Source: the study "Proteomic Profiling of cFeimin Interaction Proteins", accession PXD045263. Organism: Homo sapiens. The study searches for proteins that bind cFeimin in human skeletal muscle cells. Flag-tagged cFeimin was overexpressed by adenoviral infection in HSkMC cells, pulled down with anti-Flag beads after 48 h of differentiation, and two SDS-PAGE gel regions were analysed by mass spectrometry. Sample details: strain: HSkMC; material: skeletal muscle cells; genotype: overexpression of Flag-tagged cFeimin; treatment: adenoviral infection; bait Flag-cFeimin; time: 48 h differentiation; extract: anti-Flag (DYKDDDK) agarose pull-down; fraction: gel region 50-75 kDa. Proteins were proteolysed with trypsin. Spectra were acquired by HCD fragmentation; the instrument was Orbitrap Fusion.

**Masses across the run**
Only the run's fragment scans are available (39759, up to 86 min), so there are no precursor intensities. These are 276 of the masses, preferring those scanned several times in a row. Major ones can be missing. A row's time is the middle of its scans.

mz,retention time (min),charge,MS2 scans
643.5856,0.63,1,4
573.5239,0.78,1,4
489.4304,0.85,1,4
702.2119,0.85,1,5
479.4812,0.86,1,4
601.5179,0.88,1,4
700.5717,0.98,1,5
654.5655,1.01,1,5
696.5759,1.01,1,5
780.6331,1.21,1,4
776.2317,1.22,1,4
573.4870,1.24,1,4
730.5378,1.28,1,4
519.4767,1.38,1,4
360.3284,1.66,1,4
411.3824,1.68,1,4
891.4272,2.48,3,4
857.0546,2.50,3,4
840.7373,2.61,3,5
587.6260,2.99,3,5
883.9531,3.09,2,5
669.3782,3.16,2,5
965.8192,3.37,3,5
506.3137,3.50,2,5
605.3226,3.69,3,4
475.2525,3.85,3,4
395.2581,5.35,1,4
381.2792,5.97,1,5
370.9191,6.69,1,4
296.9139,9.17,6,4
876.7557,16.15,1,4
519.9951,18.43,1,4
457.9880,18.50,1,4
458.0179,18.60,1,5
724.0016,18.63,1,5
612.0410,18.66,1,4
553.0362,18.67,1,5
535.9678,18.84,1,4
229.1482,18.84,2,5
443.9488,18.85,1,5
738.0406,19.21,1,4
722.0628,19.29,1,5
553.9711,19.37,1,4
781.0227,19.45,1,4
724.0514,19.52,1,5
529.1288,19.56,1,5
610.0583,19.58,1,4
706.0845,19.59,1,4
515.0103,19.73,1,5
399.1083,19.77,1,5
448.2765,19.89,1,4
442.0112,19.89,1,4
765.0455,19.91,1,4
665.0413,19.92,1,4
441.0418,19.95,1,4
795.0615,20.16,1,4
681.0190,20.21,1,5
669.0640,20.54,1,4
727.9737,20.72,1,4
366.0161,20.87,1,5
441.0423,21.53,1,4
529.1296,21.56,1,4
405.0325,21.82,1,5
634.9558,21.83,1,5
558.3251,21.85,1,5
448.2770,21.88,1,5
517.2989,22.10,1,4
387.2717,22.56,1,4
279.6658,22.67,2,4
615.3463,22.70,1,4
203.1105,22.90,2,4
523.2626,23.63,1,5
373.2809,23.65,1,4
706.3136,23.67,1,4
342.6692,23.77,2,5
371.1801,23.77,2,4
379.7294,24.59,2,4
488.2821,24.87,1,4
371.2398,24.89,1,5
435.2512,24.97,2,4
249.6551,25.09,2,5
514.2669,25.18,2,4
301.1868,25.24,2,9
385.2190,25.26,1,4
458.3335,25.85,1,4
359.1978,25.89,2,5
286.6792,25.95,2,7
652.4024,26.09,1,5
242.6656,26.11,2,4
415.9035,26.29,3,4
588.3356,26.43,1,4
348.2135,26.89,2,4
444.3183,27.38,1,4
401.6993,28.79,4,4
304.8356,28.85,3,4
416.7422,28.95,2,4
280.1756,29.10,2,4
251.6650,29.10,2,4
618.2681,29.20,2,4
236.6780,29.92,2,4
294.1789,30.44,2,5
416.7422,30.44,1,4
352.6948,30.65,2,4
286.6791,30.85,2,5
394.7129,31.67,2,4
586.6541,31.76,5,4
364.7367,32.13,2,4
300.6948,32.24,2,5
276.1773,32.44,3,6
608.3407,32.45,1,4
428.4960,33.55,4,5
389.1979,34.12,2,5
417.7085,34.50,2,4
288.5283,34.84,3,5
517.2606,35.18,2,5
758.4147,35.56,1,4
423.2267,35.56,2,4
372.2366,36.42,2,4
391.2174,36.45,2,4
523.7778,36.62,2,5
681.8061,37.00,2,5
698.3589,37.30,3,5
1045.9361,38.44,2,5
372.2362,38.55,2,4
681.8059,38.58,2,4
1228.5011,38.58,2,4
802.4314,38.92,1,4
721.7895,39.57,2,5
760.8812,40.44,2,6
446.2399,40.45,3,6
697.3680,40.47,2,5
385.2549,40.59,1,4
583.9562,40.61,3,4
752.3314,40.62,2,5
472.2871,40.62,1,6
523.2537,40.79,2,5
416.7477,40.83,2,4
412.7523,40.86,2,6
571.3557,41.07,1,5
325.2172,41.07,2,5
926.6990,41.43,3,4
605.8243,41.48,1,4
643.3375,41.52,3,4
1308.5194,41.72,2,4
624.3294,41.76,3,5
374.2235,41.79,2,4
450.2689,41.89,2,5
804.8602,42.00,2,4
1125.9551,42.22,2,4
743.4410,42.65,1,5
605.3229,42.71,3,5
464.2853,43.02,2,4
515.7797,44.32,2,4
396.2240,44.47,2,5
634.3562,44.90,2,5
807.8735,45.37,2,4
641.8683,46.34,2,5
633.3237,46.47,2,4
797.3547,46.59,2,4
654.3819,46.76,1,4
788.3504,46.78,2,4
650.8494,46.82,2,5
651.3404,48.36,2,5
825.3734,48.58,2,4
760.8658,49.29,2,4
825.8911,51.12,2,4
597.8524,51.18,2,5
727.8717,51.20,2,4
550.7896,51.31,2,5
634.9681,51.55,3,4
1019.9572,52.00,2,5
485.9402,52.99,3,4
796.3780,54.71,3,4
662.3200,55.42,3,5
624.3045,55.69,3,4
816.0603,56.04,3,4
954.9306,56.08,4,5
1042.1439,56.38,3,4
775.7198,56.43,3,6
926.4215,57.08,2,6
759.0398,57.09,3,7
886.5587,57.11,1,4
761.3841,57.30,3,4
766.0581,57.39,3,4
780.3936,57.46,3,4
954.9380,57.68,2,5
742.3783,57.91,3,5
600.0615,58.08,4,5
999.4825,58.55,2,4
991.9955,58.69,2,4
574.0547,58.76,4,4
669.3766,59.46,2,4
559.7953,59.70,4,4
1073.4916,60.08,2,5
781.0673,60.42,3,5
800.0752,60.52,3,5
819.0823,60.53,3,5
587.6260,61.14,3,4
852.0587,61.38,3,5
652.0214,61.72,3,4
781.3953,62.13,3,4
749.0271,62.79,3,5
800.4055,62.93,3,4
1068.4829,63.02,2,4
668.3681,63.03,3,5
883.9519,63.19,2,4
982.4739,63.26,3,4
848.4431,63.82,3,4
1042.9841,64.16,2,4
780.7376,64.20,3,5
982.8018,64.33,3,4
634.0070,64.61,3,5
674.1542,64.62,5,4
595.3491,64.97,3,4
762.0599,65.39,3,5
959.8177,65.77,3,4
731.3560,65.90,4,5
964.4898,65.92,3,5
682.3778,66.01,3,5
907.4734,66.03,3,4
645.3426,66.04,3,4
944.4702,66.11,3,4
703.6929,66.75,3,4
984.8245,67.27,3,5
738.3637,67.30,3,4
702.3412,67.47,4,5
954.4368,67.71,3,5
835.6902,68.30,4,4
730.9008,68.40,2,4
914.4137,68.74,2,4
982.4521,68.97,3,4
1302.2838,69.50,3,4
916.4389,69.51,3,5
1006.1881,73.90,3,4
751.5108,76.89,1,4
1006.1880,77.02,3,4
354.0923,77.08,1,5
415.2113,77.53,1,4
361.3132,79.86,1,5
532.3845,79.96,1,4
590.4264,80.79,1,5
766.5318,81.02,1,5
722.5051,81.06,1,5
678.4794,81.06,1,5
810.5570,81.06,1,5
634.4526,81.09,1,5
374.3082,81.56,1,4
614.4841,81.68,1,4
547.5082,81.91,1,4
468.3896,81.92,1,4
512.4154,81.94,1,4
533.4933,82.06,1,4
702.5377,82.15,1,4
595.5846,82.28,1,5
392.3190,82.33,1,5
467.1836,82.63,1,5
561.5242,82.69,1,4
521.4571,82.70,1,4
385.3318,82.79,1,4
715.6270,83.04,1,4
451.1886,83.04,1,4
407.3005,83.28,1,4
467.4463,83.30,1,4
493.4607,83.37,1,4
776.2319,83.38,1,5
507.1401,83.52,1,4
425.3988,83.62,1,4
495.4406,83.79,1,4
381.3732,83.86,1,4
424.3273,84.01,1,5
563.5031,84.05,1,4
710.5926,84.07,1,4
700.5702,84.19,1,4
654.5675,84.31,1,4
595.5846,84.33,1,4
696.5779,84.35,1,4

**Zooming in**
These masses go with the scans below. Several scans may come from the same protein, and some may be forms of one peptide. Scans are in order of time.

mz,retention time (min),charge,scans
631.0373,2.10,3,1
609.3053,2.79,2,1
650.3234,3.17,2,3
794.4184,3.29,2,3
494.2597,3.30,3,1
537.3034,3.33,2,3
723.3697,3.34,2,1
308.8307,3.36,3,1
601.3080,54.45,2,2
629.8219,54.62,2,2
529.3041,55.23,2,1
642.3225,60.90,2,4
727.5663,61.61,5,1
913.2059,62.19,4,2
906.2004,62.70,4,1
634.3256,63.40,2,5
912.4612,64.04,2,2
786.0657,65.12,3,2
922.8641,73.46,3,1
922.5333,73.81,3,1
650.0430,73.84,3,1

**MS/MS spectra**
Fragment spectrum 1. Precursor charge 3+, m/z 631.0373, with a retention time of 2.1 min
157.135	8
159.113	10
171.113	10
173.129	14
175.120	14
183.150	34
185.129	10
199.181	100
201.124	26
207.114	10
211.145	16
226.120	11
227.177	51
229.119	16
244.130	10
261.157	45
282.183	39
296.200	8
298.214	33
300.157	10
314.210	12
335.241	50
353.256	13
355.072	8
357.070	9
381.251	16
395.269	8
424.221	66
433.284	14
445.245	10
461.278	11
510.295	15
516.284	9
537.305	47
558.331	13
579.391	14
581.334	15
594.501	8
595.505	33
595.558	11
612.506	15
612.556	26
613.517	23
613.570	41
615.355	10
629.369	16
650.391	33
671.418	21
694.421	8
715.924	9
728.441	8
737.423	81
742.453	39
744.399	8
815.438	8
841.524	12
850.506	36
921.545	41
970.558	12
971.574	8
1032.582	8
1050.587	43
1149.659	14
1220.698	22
Ion assignments:
y2 +NK	261.157
y3 +Y	424.221
y4 +I	537.305
y5 +L	650.391
y6 +S	737.423
y7 +L	850.506
y8 +A	921.545
y9 +E	1050.587
y10 +V	1149.659
y11 +A	1220.698
y13²⁺ +PI	715.924
b2 +LI	227.177
b3 +A	298.214
b4 +Y	461.278
b5 +P	558.331
b6 +I	671.418
b7 +A	742.453
b8 +V	841.524
b9 +E	970.558
y2-NH3	244.130
y9-H2O	1032.582
a2	199.181
a4	433.284
int. IA-CO	157.135
int. AV	171.113
int. LS-CO	173.129
int. PI-CO	183.150
int. IA	185.129
int. LS	201.124
int. PI	211.145
int. VE	229.119
int. PIA	282.183
int. LSL-H2O	296.200
int. AVE	300.157
int. LSL	314.210
int. PIAV	381.251
int. IAYP	445.245
int. PIAVE	510.295
int. PIAVEA	581.334
Best candidate: LIAYPIAVEALSLIYNK
Confidence: near certain, 99%

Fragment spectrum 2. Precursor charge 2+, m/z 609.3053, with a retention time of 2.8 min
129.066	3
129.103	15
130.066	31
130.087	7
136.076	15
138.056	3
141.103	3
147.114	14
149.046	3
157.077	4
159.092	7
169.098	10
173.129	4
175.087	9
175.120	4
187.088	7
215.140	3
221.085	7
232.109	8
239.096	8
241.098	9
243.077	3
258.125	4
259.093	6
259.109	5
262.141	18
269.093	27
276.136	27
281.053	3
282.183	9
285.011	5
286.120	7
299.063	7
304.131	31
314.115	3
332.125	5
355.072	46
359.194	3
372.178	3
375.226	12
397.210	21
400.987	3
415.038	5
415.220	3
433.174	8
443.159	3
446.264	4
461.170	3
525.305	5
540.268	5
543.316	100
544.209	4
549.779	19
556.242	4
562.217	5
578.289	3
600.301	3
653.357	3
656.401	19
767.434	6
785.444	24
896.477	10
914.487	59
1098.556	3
Ion assignments:
y1 +K	147.114
y2 +D	262.141
y3 +L	375.226
y4 +A	446.264
y5 +P	543.316
y6 +I	656.401
y7 +E	785.444
y8 +E	914.487
b2 +TW(ox)	304.131
b3 +E	433.174
b4 +E	562.217
y1-H2O	129.103
y1-NH3	130.087
y5-H2O	525.305
y7-H2O	767.434
y8-H2O	896.477
y9-H2O	1098.556
y9-H2O²⁺	549.779
b2-H2O	286.120
b4-H2O	544.209
a2	276.136
p-H2O²⁺	600.301
int. PA-CO	141.103
int. PA	169.098
int. EE	259.093
int. IPA	282.183
int. W(ox)E-H2O	314.115
int. W(ox)E	332.125
int. EEI	372.178
int. PALD	397.210
int. W(ox)EE-H2O	443.159
int. W(ox)EE	461.170
W immonium	159.092
Best candidate: TW(ox)EEIPALDK
Confidence: likely, 75%

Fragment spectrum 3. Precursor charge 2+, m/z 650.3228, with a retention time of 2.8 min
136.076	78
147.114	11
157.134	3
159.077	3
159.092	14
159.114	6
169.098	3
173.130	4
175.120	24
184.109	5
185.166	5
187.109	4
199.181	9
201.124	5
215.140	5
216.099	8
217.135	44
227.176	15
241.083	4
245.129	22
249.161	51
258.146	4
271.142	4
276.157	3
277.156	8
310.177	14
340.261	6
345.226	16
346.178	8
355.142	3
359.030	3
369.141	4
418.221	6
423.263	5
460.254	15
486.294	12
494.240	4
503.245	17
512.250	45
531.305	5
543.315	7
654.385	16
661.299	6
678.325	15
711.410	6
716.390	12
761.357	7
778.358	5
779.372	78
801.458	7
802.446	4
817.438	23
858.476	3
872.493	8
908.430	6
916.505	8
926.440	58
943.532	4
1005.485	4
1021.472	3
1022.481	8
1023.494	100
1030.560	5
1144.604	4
Ion assignments:
y1 +R	175.120
y3 +AV	345.226
y4 +D	460.254
y5 +W(diox)	678.325
y6 +T	779.372
y7 +F	926.440
y8 +P	1023.494
y8²⁺	512.250
b2 +LY	277.156
y5-NH3	661.299
y6-H2O	761.357
y7-H2O	908.430
y8-H2O	1005.485
y8-H2O²⁺	503.245
a2	249.161
int. PF-CO	217.135
int. PF	245.129
int. PFT	346.178
Y immonium	136.076
W immonium	159.092
Best candidate: LYPFTW(diox)DAVR
Confidence: very likely, 90%

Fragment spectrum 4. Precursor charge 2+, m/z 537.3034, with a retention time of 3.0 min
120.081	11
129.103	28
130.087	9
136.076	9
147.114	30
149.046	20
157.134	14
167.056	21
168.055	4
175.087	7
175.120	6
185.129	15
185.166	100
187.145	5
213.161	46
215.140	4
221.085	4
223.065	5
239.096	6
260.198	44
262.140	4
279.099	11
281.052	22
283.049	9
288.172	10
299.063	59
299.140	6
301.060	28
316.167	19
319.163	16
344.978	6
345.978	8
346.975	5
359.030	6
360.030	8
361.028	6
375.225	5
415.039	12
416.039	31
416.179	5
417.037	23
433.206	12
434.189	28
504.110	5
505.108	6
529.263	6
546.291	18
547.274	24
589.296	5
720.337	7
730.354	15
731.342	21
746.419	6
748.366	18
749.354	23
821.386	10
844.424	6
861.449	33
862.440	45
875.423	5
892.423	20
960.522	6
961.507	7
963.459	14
Ion assignments:
y1 +K	147.114
y2 +D	262.140
y3 +G	319.163
y4 +N	433.206
y5 +I	546.291
y6 +W(ox)	748.366
y7 +I	861.449
y8 +V	960.522
b2 +LV	213.161
y1-H2O	129.103
y1-NH3	130.087
y4-NH3	416.179
y5-NH3	529.263
y6-H2O	730.354
y6-NH3	731.342
y7-NH3	844.424
a2	185.166
Best candidate: LVIW(ox)INGDK
Confidence: very likely, 90%

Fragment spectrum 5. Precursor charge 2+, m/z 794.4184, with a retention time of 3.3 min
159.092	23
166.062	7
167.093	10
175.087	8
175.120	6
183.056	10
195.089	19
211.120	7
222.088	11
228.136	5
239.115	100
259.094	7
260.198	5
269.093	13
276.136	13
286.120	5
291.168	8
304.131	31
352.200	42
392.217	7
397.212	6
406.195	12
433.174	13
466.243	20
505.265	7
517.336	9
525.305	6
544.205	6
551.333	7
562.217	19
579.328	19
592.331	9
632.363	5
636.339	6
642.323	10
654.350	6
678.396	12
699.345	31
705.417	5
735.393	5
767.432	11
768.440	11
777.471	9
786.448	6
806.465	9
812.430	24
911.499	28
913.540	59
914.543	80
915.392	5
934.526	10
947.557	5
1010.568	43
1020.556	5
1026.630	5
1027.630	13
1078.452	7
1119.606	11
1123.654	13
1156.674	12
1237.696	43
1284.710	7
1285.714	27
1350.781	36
Ion assignments:
y2 +LK	260.198
y4 +KE	517.336
y5 +D	632.363
y8 +PAL	913.540
y9 +I	1026.630
y11 +EE	1284.710
b2 +TW(ox)	304.131
b3 +E	433.174
b4 +E	562.217
b2-H2O	286.120
b4-H2O	544.205
a2	276.136
W immonium	159.092
Best candidate: TW(ox)EEIPALDKELK
Confidence: likely, 75%

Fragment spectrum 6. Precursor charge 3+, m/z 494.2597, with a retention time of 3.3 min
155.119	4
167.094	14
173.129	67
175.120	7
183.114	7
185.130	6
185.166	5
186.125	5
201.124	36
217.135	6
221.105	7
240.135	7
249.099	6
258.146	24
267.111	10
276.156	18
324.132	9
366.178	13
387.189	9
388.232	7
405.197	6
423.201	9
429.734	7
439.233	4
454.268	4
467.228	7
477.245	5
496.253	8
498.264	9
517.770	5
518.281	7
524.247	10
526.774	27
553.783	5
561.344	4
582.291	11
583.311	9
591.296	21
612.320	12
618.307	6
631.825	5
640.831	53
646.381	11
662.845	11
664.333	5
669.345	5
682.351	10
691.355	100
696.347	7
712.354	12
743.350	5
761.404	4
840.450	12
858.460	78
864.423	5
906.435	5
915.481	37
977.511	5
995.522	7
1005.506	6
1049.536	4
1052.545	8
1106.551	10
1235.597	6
Ion assignments:
y2 +EK	276.156
y3 +E	405.197
y4 +L	518.281
y5 +K	646.381
y6 +D	761.404
y7 +P	858.460
y7²⁺	429.734
y8 +H(cam)	1052.545
y8²⁺	526.774
y9²⁺ +E	591.296
y10²⁺ +V	640.831
y11²⁺ +T	691.355
b2 +VT	201.124
y2-H2O	258.146
y3-H2O	387.189
y7-H2O	840.450
y8-H2O²⁺	517.770
y9-H2O²⁺	582.291
y10-H2O²⁺	631.825
y11-H2O²⁺	682.351
b2-H2O	183.114
a2	173.129
int. EH(cam)	324.132
int. VEH(cam)	423.201
int. PDKL	454.268
int. TVEH(cam)	524.247
int. PDKLE	583.311
int. PDKLEE	712.354
Best candidate: VTVEH(cam)PDKLEEK
Confidence: toss-up, 60%
Also possible: VTVE(cam)HPDKLEEK - long shot, 15%
Localization is not certain.

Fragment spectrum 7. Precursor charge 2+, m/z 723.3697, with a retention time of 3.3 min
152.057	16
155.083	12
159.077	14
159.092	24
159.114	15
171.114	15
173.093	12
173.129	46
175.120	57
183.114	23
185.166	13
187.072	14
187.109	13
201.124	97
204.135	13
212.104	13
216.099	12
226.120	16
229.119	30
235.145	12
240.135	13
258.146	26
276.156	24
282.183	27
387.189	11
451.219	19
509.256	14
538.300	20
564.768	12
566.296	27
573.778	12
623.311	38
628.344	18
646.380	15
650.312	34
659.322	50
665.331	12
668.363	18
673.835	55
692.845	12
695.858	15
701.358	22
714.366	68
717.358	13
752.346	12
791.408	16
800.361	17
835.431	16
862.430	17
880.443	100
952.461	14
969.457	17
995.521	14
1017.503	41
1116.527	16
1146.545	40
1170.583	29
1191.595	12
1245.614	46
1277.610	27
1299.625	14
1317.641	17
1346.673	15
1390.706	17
Ion assignments: -
Best candidate: unassigned

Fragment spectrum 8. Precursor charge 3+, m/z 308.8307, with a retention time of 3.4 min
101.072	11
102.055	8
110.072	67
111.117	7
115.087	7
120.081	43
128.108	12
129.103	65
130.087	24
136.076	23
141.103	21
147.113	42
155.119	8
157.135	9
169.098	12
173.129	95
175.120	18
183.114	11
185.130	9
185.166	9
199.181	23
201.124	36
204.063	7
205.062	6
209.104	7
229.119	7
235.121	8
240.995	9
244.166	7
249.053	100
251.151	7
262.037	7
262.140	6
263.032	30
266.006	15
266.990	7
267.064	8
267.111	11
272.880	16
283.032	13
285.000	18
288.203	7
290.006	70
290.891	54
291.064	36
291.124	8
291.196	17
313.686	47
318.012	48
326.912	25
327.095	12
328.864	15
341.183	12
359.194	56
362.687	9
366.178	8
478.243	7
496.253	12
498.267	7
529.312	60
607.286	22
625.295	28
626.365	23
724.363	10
Ion assignments:
y1 +K	147.113
y2 +D	262.140
y3 +P	359.194
y4 +H	496.253
y5 +E	625.295
y5³⁺	209.104
y6 +V	724.363
y6²⁺	362.687
b2 +VT	201.124
y1-H2O	129.103
y1-NH3	130.087
y3-H2O	341.183
y4-H2O	478.243
y5-H2O	607.286
b2-H2O	183.114
a2	173.129
int. VEH	366.178
E immonium	102.055
H immonium	110.072
Best candidate: VTVEHPDK
Confidence: near certain, 99%

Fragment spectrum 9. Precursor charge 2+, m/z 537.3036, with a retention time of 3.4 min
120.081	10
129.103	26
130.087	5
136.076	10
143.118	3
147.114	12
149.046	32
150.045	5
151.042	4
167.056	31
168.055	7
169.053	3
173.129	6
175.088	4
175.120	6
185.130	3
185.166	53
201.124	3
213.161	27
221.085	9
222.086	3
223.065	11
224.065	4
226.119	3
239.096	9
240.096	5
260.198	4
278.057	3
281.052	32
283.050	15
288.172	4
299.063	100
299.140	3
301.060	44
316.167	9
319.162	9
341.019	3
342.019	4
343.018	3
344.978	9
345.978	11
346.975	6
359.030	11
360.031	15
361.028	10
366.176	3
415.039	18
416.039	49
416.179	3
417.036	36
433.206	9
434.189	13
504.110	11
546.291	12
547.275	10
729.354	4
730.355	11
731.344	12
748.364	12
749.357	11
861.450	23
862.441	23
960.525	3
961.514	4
The same precursor as scan 4 and at about the same time. The peaks in common include that scan's b2, y1, y3, y4, y5, y6, y7 and y8.
Ion assignments:
y1 +K	147.114
y3 +GD	319.162
y4 +N	433.206
y5 +I	546.291
y6 +W(ox)	748.364
y7 +I	861.450
y8 +V	960.525
b2 +LV	213.161
y1-H2O	129.103
y1-NH3	130.087
y4-NH3	416.179
y6-H2O	730.355
y6-NH3	731.344
y6-NH3²⁺	366.176
a2	185.166
Best candidate: LVIW(ox)INGDK
Confidence: very likely, 90%

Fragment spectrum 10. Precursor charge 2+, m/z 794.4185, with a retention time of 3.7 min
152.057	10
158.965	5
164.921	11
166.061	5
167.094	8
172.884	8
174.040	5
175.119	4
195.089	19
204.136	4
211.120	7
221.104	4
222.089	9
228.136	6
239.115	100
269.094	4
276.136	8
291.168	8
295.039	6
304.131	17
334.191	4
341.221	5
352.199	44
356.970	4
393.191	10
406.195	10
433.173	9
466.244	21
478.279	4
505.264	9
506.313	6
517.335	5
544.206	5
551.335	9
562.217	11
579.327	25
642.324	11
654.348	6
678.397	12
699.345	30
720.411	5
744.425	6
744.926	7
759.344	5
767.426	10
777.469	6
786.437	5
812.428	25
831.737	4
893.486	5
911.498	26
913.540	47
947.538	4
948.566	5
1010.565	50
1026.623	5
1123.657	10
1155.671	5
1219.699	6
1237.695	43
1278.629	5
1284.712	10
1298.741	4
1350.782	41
Ion assignments:
y4	517.335
y8	913.540
y9 +I	1026.623
y10 +E	1155.671
y11 +E	1284.712
b2 +TW(ox)	304.131
b3 +E	433.173
b4 +E	562.217
b4-H2O	544.206
a2	276.136
Best candidate: TW(ox)EEIPALDKELK
Confidence: toss-up, 40%

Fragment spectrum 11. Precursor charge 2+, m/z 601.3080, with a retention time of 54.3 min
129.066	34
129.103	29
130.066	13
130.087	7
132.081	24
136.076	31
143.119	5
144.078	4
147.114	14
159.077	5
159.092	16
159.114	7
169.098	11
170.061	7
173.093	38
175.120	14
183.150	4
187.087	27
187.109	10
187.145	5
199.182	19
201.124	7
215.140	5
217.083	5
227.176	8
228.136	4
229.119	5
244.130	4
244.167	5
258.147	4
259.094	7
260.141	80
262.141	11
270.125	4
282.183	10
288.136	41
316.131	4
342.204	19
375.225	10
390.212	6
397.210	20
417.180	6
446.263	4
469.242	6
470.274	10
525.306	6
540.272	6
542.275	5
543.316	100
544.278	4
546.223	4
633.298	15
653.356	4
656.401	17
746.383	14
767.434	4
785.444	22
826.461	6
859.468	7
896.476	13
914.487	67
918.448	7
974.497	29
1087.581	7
Ion assignments:
y1 +K	147.114
y2 +D	262.141
y3 +L	375.225
y4 +A	446.263
y5 +P	543.316
y6 +I	656.401
y7 +E	785.444
y8 +E	914.487
b2 +TW	288.136
b3 +E	417.180
b4 +E	546.223
y1-H2O	129.103
y1-NH3	130.087
y2-H2O	244.130
y5-H2O	525.306
y7-H2O	767.434
y8-H2O	896.476
y9-NH3²⁺	542.275
b2-H2O	270.125
a2	260.141
int. PA	169.098
int. LD-CO	201.124
int. LD	229.119
int. EE	259.094
int. IPA	282.183
int. WE	316.131
int. PALD	397.210
W immonium	159.092
Best candidate: TWEEIPALDK
Confidence: near certain, 99%

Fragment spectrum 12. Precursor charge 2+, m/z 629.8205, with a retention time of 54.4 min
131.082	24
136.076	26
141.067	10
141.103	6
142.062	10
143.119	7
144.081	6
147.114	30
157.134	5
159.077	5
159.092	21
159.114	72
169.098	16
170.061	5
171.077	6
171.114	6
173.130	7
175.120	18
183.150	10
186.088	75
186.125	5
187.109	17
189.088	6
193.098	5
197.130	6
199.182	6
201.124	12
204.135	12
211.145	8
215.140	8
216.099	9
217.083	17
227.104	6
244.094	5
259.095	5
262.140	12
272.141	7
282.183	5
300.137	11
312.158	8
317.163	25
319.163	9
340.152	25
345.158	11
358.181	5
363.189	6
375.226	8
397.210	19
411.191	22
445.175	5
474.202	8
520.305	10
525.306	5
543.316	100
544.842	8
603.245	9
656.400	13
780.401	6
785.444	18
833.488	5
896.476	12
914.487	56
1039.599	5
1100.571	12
Against scan 11, this peptide measures about 57.03 Da heavier. Recurring here: scan 11's y1, y2, y3, y5, y6, y7 and y8. Moved by the same mass: that scan's b2 to 345.158, b3 to 474.202, b4 to 603.245.
Ion assignments:
y1 +K	147.114
y2 +D	262.140
y3 +L	375.226
y5 +PA	543.316
y6 +I	656.400
y7 +E	785.444
y8 +E	914.487
y9 +W	1100.571
b1 +(cam)-T	159.077
b2 +W	345.158
b3 +E	474.202
b4 +E	603.245
y5-H2O	525.306
y8-H2O	896.476
a1	131.082
a2	317.163
int. IPA	282.183
int. PALD	397.210
int. WEE	445.175
W immonium	159.092
Best candidate: (cam)-TWEEIPALDK
Confidence: very likely, 85%

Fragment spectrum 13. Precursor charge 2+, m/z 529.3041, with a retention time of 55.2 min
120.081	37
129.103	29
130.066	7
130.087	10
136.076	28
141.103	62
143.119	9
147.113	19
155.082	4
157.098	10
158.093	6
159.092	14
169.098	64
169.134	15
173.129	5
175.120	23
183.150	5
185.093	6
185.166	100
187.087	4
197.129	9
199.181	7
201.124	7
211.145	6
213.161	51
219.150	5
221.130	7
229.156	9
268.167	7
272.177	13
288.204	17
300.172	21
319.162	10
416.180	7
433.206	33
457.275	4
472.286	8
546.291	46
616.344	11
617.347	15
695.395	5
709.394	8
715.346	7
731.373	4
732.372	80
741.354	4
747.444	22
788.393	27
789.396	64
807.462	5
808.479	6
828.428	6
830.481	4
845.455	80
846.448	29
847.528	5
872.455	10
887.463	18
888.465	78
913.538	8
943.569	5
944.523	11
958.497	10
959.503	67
Against scan 4, the neutral mass is about 16.00 Da lighter. Shared peaks include scan 4's b2, y1, y3, y4 and y5. Moved by the same mass: scan 4's y6 to 732.372, y7 to 845.455, y8 to 944.523.
Ion assignments:
y1 +K	147.113
y3 +GD	319.162
y4 +N	433.206
y5 +I	546.291
y6 +W	732.372
y7 +I	845.455
y8 +V	944.523
b2 +LV	213.161
y1-H2O	129.103
y1-NH3	130.087
y4-NH3	416.180
y6-NH3	715.346
y7-NH3	828.428
a2	185.166
W immonium	159.092
Best candidate: LVIWINGDK
Confidence: near certain, 99%

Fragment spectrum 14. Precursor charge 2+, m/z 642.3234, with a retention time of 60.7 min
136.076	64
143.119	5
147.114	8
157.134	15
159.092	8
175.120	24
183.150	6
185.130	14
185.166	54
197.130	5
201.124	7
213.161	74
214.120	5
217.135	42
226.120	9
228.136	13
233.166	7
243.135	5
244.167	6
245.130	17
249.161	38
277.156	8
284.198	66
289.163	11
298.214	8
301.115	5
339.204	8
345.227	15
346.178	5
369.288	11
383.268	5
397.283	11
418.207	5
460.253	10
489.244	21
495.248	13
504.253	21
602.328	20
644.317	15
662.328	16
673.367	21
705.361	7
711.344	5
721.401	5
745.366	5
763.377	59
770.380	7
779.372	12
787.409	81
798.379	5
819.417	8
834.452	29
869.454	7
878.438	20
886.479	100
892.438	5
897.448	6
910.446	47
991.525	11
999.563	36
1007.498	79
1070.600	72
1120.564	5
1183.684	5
Relative to scan 3, the neutral mass is about 16.00 Da lighter. The peaks in common include that scan's b2, y1, y3 and y4. Moved by the same mass, divided by the ion's charge: that scan's y5 to 662.328, y6 to 763.377, y7 to 910.446, y8 to 1007.498, y8²⁺ to 504.253.
Ion assignments:
y1 +R	175.120
y3 +AV	345.227
y4 +D	460.253
y5 +W(ox)	662.328
y6 +T	763.377
y7 +F	910.446
y8 +P	1007.498
y8²⁺	504.253
b2 +LY	277.156
y5-H2O	644.317
y6-H2O	745.366
y7-H2O	892.438
y8-H2O²⁺	495.248
a2	249.161
int. PFT	346.178
Y immonium	136.076
W immonium	159.092
Best candidate: LYPFTW(ox)DAVR
Confidence: very likely, 90%

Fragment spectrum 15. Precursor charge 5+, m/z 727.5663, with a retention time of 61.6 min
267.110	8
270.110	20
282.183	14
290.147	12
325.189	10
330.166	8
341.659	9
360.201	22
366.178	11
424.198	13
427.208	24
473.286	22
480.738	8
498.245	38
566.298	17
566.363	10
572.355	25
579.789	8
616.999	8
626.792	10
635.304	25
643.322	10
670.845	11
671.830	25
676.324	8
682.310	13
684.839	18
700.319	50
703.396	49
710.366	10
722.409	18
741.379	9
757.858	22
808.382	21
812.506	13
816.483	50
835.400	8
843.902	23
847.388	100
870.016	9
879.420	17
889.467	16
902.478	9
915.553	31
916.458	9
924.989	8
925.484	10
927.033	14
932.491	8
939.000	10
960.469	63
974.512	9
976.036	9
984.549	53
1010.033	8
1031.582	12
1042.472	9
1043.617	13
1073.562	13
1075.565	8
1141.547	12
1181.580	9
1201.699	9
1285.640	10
Ion assignments:
y2 +DR	290.147
y3 +H	427.208
y4 +A	498.245
y5 +W(ox)	700.319
y6 +F	847.388
y6²⁺	424.198
y7 +I	960.469
y7²⁺	480.738
y8 +I	1073.562
y10 +PD	1285.640
y10²⁺	643.322
y11²⁺ +G	671.830
y13²⁺ +GD	757.858
y14²⁺ +T	808.382
y15²⁺ +A	843.902
y16²⁺ +A	879.420
b5	566.298
b15²⁺	889.467
b16²⁺ +V	939.000
b17²⁺ +A	974.512
b18²⁺ +A	1010.033
y5-H2O	682.310
y5-H2O²⁺	341.659
b3-H2O	282.183
int. EH	267.110
int. DGP	270.110
int. PQV	325.189
int. TVE	330.166
int. VEH	366.178
Best candidate: VTVEHPDKLEEKFPQVAATGDGPDIIFW(ox)AHDR
Confidence: toss-up, 40%

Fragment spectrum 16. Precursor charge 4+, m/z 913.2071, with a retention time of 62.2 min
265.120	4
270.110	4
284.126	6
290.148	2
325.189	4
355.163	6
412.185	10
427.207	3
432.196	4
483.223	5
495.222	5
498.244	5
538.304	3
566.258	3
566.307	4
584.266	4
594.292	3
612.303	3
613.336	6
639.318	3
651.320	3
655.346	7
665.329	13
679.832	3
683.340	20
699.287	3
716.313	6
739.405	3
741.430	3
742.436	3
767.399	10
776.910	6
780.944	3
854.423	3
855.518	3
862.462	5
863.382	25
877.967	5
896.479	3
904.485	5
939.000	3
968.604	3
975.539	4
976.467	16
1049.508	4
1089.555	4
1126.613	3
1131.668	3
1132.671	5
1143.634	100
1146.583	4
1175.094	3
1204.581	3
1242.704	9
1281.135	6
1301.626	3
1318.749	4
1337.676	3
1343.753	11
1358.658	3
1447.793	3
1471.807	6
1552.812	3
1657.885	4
Ion assignments:
y2 +DR	290.148
y3 +H	427.207
y4 +A	498.244
y5 +W(diox)	716.313
y6 +F	863.382
y6²⁺	432.196
y7 +I	976.467
y8 +I	1089.555
y9 +D	1204.581
y10 +P	1301.626
y10²⁺	651.320
y11 +G	1358.658
y11²⁺	679.832
y19²⁺	1049.508
b13	1552.812
b13²⁺	776.910
b16²⁺ +PQV	939.000
b21²⁺	1146.583
b22²⁺ +G	1175.094
b24²⁺ +PD	1281.135
b24³⁺	854.423
b25²⁺ +I	1337.676
y5-NH3	699.287
int. DGP	270.110
int. PQV	325.189
Best candidate: VTVEHPDKLEEKFPQVAATGDGPDIIFW(diox)AHDR
Confidence: toss-up, 40%

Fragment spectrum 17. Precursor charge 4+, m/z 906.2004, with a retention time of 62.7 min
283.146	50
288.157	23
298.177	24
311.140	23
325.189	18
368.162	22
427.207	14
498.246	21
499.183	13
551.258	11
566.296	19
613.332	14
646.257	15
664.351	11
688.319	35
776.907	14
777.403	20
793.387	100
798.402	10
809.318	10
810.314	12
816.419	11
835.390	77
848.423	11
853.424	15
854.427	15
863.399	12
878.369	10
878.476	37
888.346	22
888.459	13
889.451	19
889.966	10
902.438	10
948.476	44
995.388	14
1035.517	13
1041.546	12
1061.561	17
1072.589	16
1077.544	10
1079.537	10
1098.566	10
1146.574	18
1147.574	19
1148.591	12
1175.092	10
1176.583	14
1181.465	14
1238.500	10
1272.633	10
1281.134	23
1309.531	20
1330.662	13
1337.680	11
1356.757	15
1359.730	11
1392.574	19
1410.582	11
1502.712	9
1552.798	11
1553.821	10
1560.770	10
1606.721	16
Ion assignments:
y3 +HDR	427.207
y4 +A	498.246
y5 +W(kyn)	688.319
y6 +F	835.390
y7 +I	948.476
y8 +I	1061.561
y9 +D	1176.583
y11 +GP	1330.662
y13 +GD	1502.712
y19²⁺	1035.517
b5	566.296
b10	1148.591
b13 +EKF	1552.798
b13²⁺	776.907
b21²⁺	1146.574
b22²⁺ +G	1175.092
b24²⁺ +PD	1281.134
b24³⁺	854.427
b25²⁺ +I	1337.680
y14-H2O²⁺	793.387
b8-H2O	888.459
b14-H2O²⁺	816.419
b24-NH3²⁺	1272.633
int. PQV	325.189
b13²⁺ 13C	777.403
Best candidate: VTVEHPDKLEEKFPQVAATGDGPDIIFW(kyn)AHDR
Confidence: toss-up, 40%

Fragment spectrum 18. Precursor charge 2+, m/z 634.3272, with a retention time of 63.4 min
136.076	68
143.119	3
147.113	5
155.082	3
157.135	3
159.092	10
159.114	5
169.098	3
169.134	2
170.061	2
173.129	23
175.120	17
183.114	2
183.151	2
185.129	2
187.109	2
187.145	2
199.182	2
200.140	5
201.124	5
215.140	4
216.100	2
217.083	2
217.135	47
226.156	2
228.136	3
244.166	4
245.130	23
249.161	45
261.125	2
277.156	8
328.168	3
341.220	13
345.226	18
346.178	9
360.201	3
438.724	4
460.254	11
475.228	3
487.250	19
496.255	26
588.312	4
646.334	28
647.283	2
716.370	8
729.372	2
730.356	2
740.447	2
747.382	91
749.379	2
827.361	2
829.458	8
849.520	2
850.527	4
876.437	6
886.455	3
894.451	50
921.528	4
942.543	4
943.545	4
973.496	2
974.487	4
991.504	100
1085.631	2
Compared with scan 14, this peptide measures about 15.99 Da lighter. Shared peaks include scan 14's b2, y1, y3 and y4. Moved by the same mass, divided by the ion's charge: scan 14's y5 to 646.334, y6 to 747.382, y7 to 894.451, y8 to 991.504, y8²⁺ to 496.255.
Ion assignments:
y1 +R	175.120
y3 +AV	345.226
y4 +D	460.254
y5 +W	646.334
y6 +T	747.382
y7 +F	894.451
y8 +P	991.504
y8²⁺	496.255
b2 +LY	277.156
y6-H2O	729.372
y6-NH3	730.356
y7-H2O	876.437
y7-H2O²⁺	438.724
y8-H2O	973.496
y8-NH3	974.487
y8-H2O²⁺	487.250
a2	249.161
int. PF-CO	217.135
int. PF	245.130
int. YP	261.125
int. PFT-H2O	328.168
int. PFT	346.178
int. PFTWD	647.283
Y immonium	136.076
W immonium	159.092
Best candidate: LYPFTWDAVR
Confidence: near certain, 99%

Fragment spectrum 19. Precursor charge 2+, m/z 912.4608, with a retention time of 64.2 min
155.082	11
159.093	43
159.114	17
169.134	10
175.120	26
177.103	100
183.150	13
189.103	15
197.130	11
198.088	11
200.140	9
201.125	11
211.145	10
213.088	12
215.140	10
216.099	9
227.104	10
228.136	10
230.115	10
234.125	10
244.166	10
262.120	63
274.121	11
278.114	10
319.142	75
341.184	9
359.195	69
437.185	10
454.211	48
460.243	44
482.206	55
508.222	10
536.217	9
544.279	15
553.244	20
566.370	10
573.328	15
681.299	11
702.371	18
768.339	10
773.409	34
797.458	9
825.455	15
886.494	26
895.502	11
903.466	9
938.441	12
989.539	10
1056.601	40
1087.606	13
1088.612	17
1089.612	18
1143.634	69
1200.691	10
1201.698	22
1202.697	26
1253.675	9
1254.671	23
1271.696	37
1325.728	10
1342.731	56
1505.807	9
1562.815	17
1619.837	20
Ion assignments:
y3 +PDK	359.195
y4 +T	460.243
y5 +I	573.328
y6 +E	702.371
y7 +A	773.409
y8 +L	886.494
y10 +GL	1056.601
y11 +S	1143.634
y12 +Q	1271.696
y13 +A	1342.731
y14 +Y	1505.807
y16 +GG	1619.837
b2 +(cam)-FG	262.120
b3 +G	319.142
b4 +Y	482.206
b5 +A	553.244
b6 +Q	681.299
b7 +S	768.339
b9 +GL	938.441
y3-H2O	341.184
y12-H2O	1253.675
y12-NH3	1254.671
a1	177.103
a2	234.125
a4	454.211
p-H2O²⁺	903.466
int. IT-H2O	197.130
int. QS-H2O	198.088
int. PD	213.088
int. IT	215.140
int. QS	216.099
int. GGY	278.114
Best candidate: (cam)-FGGYAQSGLLAEITPDK
Confidence: very likely, 85%

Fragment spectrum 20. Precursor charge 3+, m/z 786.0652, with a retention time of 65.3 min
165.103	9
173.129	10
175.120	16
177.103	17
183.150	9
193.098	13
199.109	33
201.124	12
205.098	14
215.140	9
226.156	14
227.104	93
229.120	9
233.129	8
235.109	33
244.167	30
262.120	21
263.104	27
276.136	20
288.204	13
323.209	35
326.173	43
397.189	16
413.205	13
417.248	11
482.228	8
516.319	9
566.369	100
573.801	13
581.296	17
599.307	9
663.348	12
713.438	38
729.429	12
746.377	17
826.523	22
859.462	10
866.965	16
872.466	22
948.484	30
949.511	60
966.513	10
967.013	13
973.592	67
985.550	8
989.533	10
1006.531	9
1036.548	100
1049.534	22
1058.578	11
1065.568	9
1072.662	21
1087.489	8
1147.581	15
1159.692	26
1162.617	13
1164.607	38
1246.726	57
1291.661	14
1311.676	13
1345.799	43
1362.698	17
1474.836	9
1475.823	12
Ion assignments:
y8	948.484
y9 +T	1049.534
y10 +I	1162.617
y11 +E	1291.661
y12 +A	1362.698
y16²⁺	866.965
y18²⁺ +AQ	966.513
b2 +FG	205.098
b3 +G	262.120
a2	177.103
y18²⁺ 13C	967.013
Best candidate: FGGYAQSGLLAEITPDKAFQDK
Confidence: very likely, 90%

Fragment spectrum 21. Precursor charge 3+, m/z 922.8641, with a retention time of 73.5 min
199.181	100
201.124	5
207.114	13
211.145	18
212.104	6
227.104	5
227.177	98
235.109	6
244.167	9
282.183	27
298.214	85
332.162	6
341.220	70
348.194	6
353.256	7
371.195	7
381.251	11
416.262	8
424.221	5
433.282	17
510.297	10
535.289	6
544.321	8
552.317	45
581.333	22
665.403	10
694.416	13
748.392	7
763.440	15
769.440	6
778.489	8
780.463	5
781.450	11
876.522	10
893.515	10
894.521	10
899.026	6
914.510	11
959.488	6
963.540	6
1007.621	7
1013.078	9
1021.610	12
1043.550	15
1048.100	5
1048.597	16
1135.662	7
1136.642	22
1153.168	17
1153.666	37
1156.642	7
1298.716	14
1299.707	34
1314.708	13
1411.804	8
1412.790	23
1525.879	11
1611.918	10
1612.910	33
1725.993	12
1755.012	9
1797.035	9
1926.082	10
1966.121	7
Against scan 1, the neutral mass is about 875.48 Da heavier. Shared peaks include scan 1's b2 and b3. Moved by the same mass: scan 1's y2 to 1136.642 (y10 here), y3 to 1299.707 (y11 here), y4 to 1412.790 (y12 here), y5 to 1525.879 (y13 here), y6 to 1612.910 (y14 here).
Ion assignments:
y2 +PK	244.167
y3 +P	341.220
y5 +PN	552.317
y6 +L	665.403
y7 +L	778.489
y8 +D	893.515
y9 +K	1021.610
y10 +N(deam)	1136.642
y11 +Y	1299.707
y12 +I	1412.790
y13 +L	1525.879
y13²⁺	763.440
y14 +S	1612.910
y15 +L	1725.993
y16 +A	1797.035
y16²⁺	899.026
y17 +E	1926.082
y17²⁺	963.540
y18²⁺ +V	1013.078
y19²⁺ +A	1048.597
y21²⁺ +PI	1153.666
b2 +LI	227.177
b3 +A	298.214
y5-NH3	535.289
a2	199.181
int. LS	201.124
int. AY-CO	207.114
int. PI	211.145
int. PN	212.104
int. AY	235.109
int. PIA	282.183
int. AYP	332.162
int. IAY	348.194
int. AVEA	371.195
int. PIAV	381.251
int. PIAVE	510.297
int. PIAVEA	581.333
y8 13C	894.521
Best candidate: LIAYPIAVEALSLIYN(deam)KDLLPNPPK
Confidence: near certain, 98%

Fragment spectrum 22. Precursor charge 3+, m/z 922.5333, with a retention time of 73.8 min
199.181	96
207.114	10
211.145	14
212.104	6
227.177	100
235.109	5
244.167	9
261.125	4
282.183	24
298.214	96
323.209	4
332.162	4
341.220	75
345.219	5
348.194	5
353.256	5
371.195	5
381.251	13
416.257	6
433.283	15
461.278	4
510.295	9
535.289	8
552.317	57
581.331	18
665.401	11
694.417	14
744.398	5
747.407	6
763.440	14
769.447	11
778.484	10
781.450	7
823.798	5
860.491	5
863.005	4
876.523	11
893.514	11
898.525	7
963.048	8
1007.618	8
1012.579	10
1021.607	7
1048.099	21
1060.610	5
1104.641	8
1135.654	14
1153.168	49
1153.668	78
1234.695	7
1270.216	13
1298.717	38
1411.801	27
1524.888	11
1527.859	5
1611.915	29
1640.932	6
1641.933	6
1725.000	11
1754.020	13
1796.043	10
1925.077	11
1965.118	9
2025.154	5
Against scan 21, this peptide measures about 0.99 Da lighter. Shared peaks include that scan's b3, y2, y3, y5, y6, y7, y8 and y9. Moved by the same mass: scan 21's y10 to 1135.654, y11 to 1298.717, y12 to 1411.801, y13 to 1524.888, y14 to 1611.915.
Ion assignments:
y2 +PK	244.167
y3 +P	341.220
y5 +PN	552.317
y6 +L	665.401
y7 +L	778.484
y8 +D	893.514
y9 +K	1021.607
y10 +N	1135.654
y11 +Y	1298.717
y12 +I	1411.801
y13 +L	1524.888
y14 +S	1611.915
y15 +L	1725.000
y15²⁺	863.005
y16 +A	1796.043
y16²⁺	898.525
y17 +E	1925.077
y17²⁺	963.048
y18²⁺ +V	1012.579
y19²⁺ +A	1048.099
y20²⁺ +I	1104.641
y21²⁺ +P	1153.168
y22²⁺ +Y	1234.695
y23²⁺ +A	1270.216
b2 +LI	227.177
b3 +A	298.214
b4 +Y	461.278
y3-H2O	323.209
y5-NH3	535.289
a2	199.181
a4	433.283
int. AY-CO	207.114
int. PI	211.145
int. PN	212.104
int. AY	235.109
int. YP	261.125
int. PIA	282.183
int. AYP	332.162
int. IAY	348.194
int. AVEA	371.195
int. PIAV	381.251
int. PIAVE	510.295
int. PIAVEA	581.331
y21²⁺ 13C	1153.668
Best candidate: LIAYPIAVEALSLIYNKDLLPNPPK
Confidence: near certain, 99%

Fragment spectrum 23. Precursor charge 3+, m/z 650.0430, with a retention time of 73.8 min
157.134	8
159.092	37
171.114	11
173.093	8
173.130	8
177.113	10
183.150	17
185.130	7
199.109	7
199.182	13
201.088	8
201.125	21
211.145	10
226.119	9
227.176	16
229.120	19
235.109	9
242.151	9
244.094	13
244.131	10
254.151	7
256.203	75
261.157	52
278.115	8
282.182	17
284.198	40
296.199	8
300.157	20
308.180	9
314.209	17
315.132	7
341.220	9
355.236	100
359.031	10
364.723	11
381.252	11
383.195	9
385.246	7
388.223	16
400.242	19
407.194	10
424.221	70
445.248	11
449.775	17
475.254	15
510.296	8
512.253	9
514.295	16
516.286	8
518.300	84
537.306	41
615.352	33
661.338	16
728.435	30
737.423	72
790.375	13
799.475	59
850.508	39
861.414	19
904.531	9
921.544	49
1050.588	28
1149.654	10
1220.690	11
Against scan 1, the neutral mass is about 57.02 Da heavier. Shared peaks include that scan's y3, y4, y6, y7, y8, y9, y10 and y11. Moved by the same mass: that scan's b2 to 284.198, b3 to 355.236, b4 to 518.300, b5 to 615.352, b6 to 728.435.
Ion assignments:
y2 +NK	261.157
y3 +Y	424.221
y4 +I	537.306
y6 +SL	737.423
y7 +L	850.508
y8 +A	921.544
y9 +E	1050.588
y10 +V	1149.654
y11 +A	1220.690
b1 +(cam)-L	171.114
b2 +I	284.198
b3 +A	355.236
b4 +Y	518.300
b5 +P	615.352
b6 +I	728.435
b7 +A	799.475
y2-NH3	244.131
y3-NH3	407.194
a2	256.203
int. IA-CO	157.134
int. EA-CO	173.093
int. LS-CO	173.130
int. PI-CO	183.150
int. IA	185.130
int. LI-CO	199.182
int. EA	201.088
int. LS	201.125
int. PI	211.145
int. LI	227.176
int. VE	229.120
int. AY	235.109
int. YN	278.115
int. PIA	282.182
int. LSL-H2O	296.199
int. AVE	300.157
int. LSL	314.209
int. PIAV	381.252
int. ALSL	385.246
int. IAYP	445.248
int. PIAVE	510.296
Best candidate: (cam)-LIAYPIAVEALSLIYNK
Confidence: very likely, 85%

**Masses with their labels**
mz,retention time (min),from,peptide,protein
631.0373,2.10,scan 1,LIAYPIAVEALSLIYNK,malE
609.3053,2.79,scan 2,TW(ox)EEIPALDK (uncertain),"malE, if the peptide is right"
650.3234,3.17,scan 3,LYPFTW(diox)DAVR,malE
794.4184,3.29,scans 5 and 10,TW(ox)EEIPALDKELK (uncertain),"malE, if the peptide is right"
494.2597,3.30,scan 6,VTVEH(cam)PDKLEEK (uncertain),"malE, if the peptide is right"
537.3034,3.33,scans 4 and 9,LVIW(ox)INGDK,malE
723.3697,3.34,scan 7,unknown,-
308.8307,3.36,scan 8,VTVEHPDK,malE
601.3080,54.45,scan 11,TWEEIPALDK,malE
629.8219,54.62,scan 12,(cam)-TWEEIPALDK,malE
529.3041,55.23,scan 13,LVIWINGDK,malE
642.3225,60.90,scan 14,LYPFTW(ox)DAVR,malE
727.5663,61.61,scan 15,VTVEHPDKLEEKFPQVAATGDGPDIIFW(ox)AHDR (only a guess),"malE, if the peptide is right"
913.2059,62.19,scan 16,VTVEHPDKLEEKFPQVAATGDGPDIIFW(diox)AHDR (only a guess),"malE, if the peptide is right"
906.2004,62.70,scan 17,VTVEHPDKLEEKFPQVAATGDGPDIIFW(kyn)AHDR (only a guess),"malE, if the peptide is right"
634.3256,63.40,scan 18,LYPFTWDAVR,malE
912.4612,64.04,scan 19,(cam)-FGGYAQSGLLAEITPDK,malE
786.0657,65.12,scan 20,FGGYAQSGLLAEITPDKAFQDK,malE
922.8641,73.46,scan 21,LIAYPIAVEALSLIYN(deam)KDLLPNPPK,malE
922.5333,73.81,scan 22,LIAYPIAVEALSLIYNKDLLPNPPK,malE
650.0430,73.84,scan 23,(cam)-LIAYPIAVEALSLIYNK,malE

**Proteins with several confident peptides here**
- Scans 1, 3, 4, 8, 9, 11, 12, 13, 14, 18, 19, 20, 21, 22 and 23: 8 peptides of Maltose/maltodextrin-binding periplasmic protein (malE, P0AEX9, Escherichia coli). These scans cover residues 33-41, 61-68, 93-124 and 129-163 of its 396 residues. Scans 2, 5, 6, 10, 15, 16 and 17 may belong here too.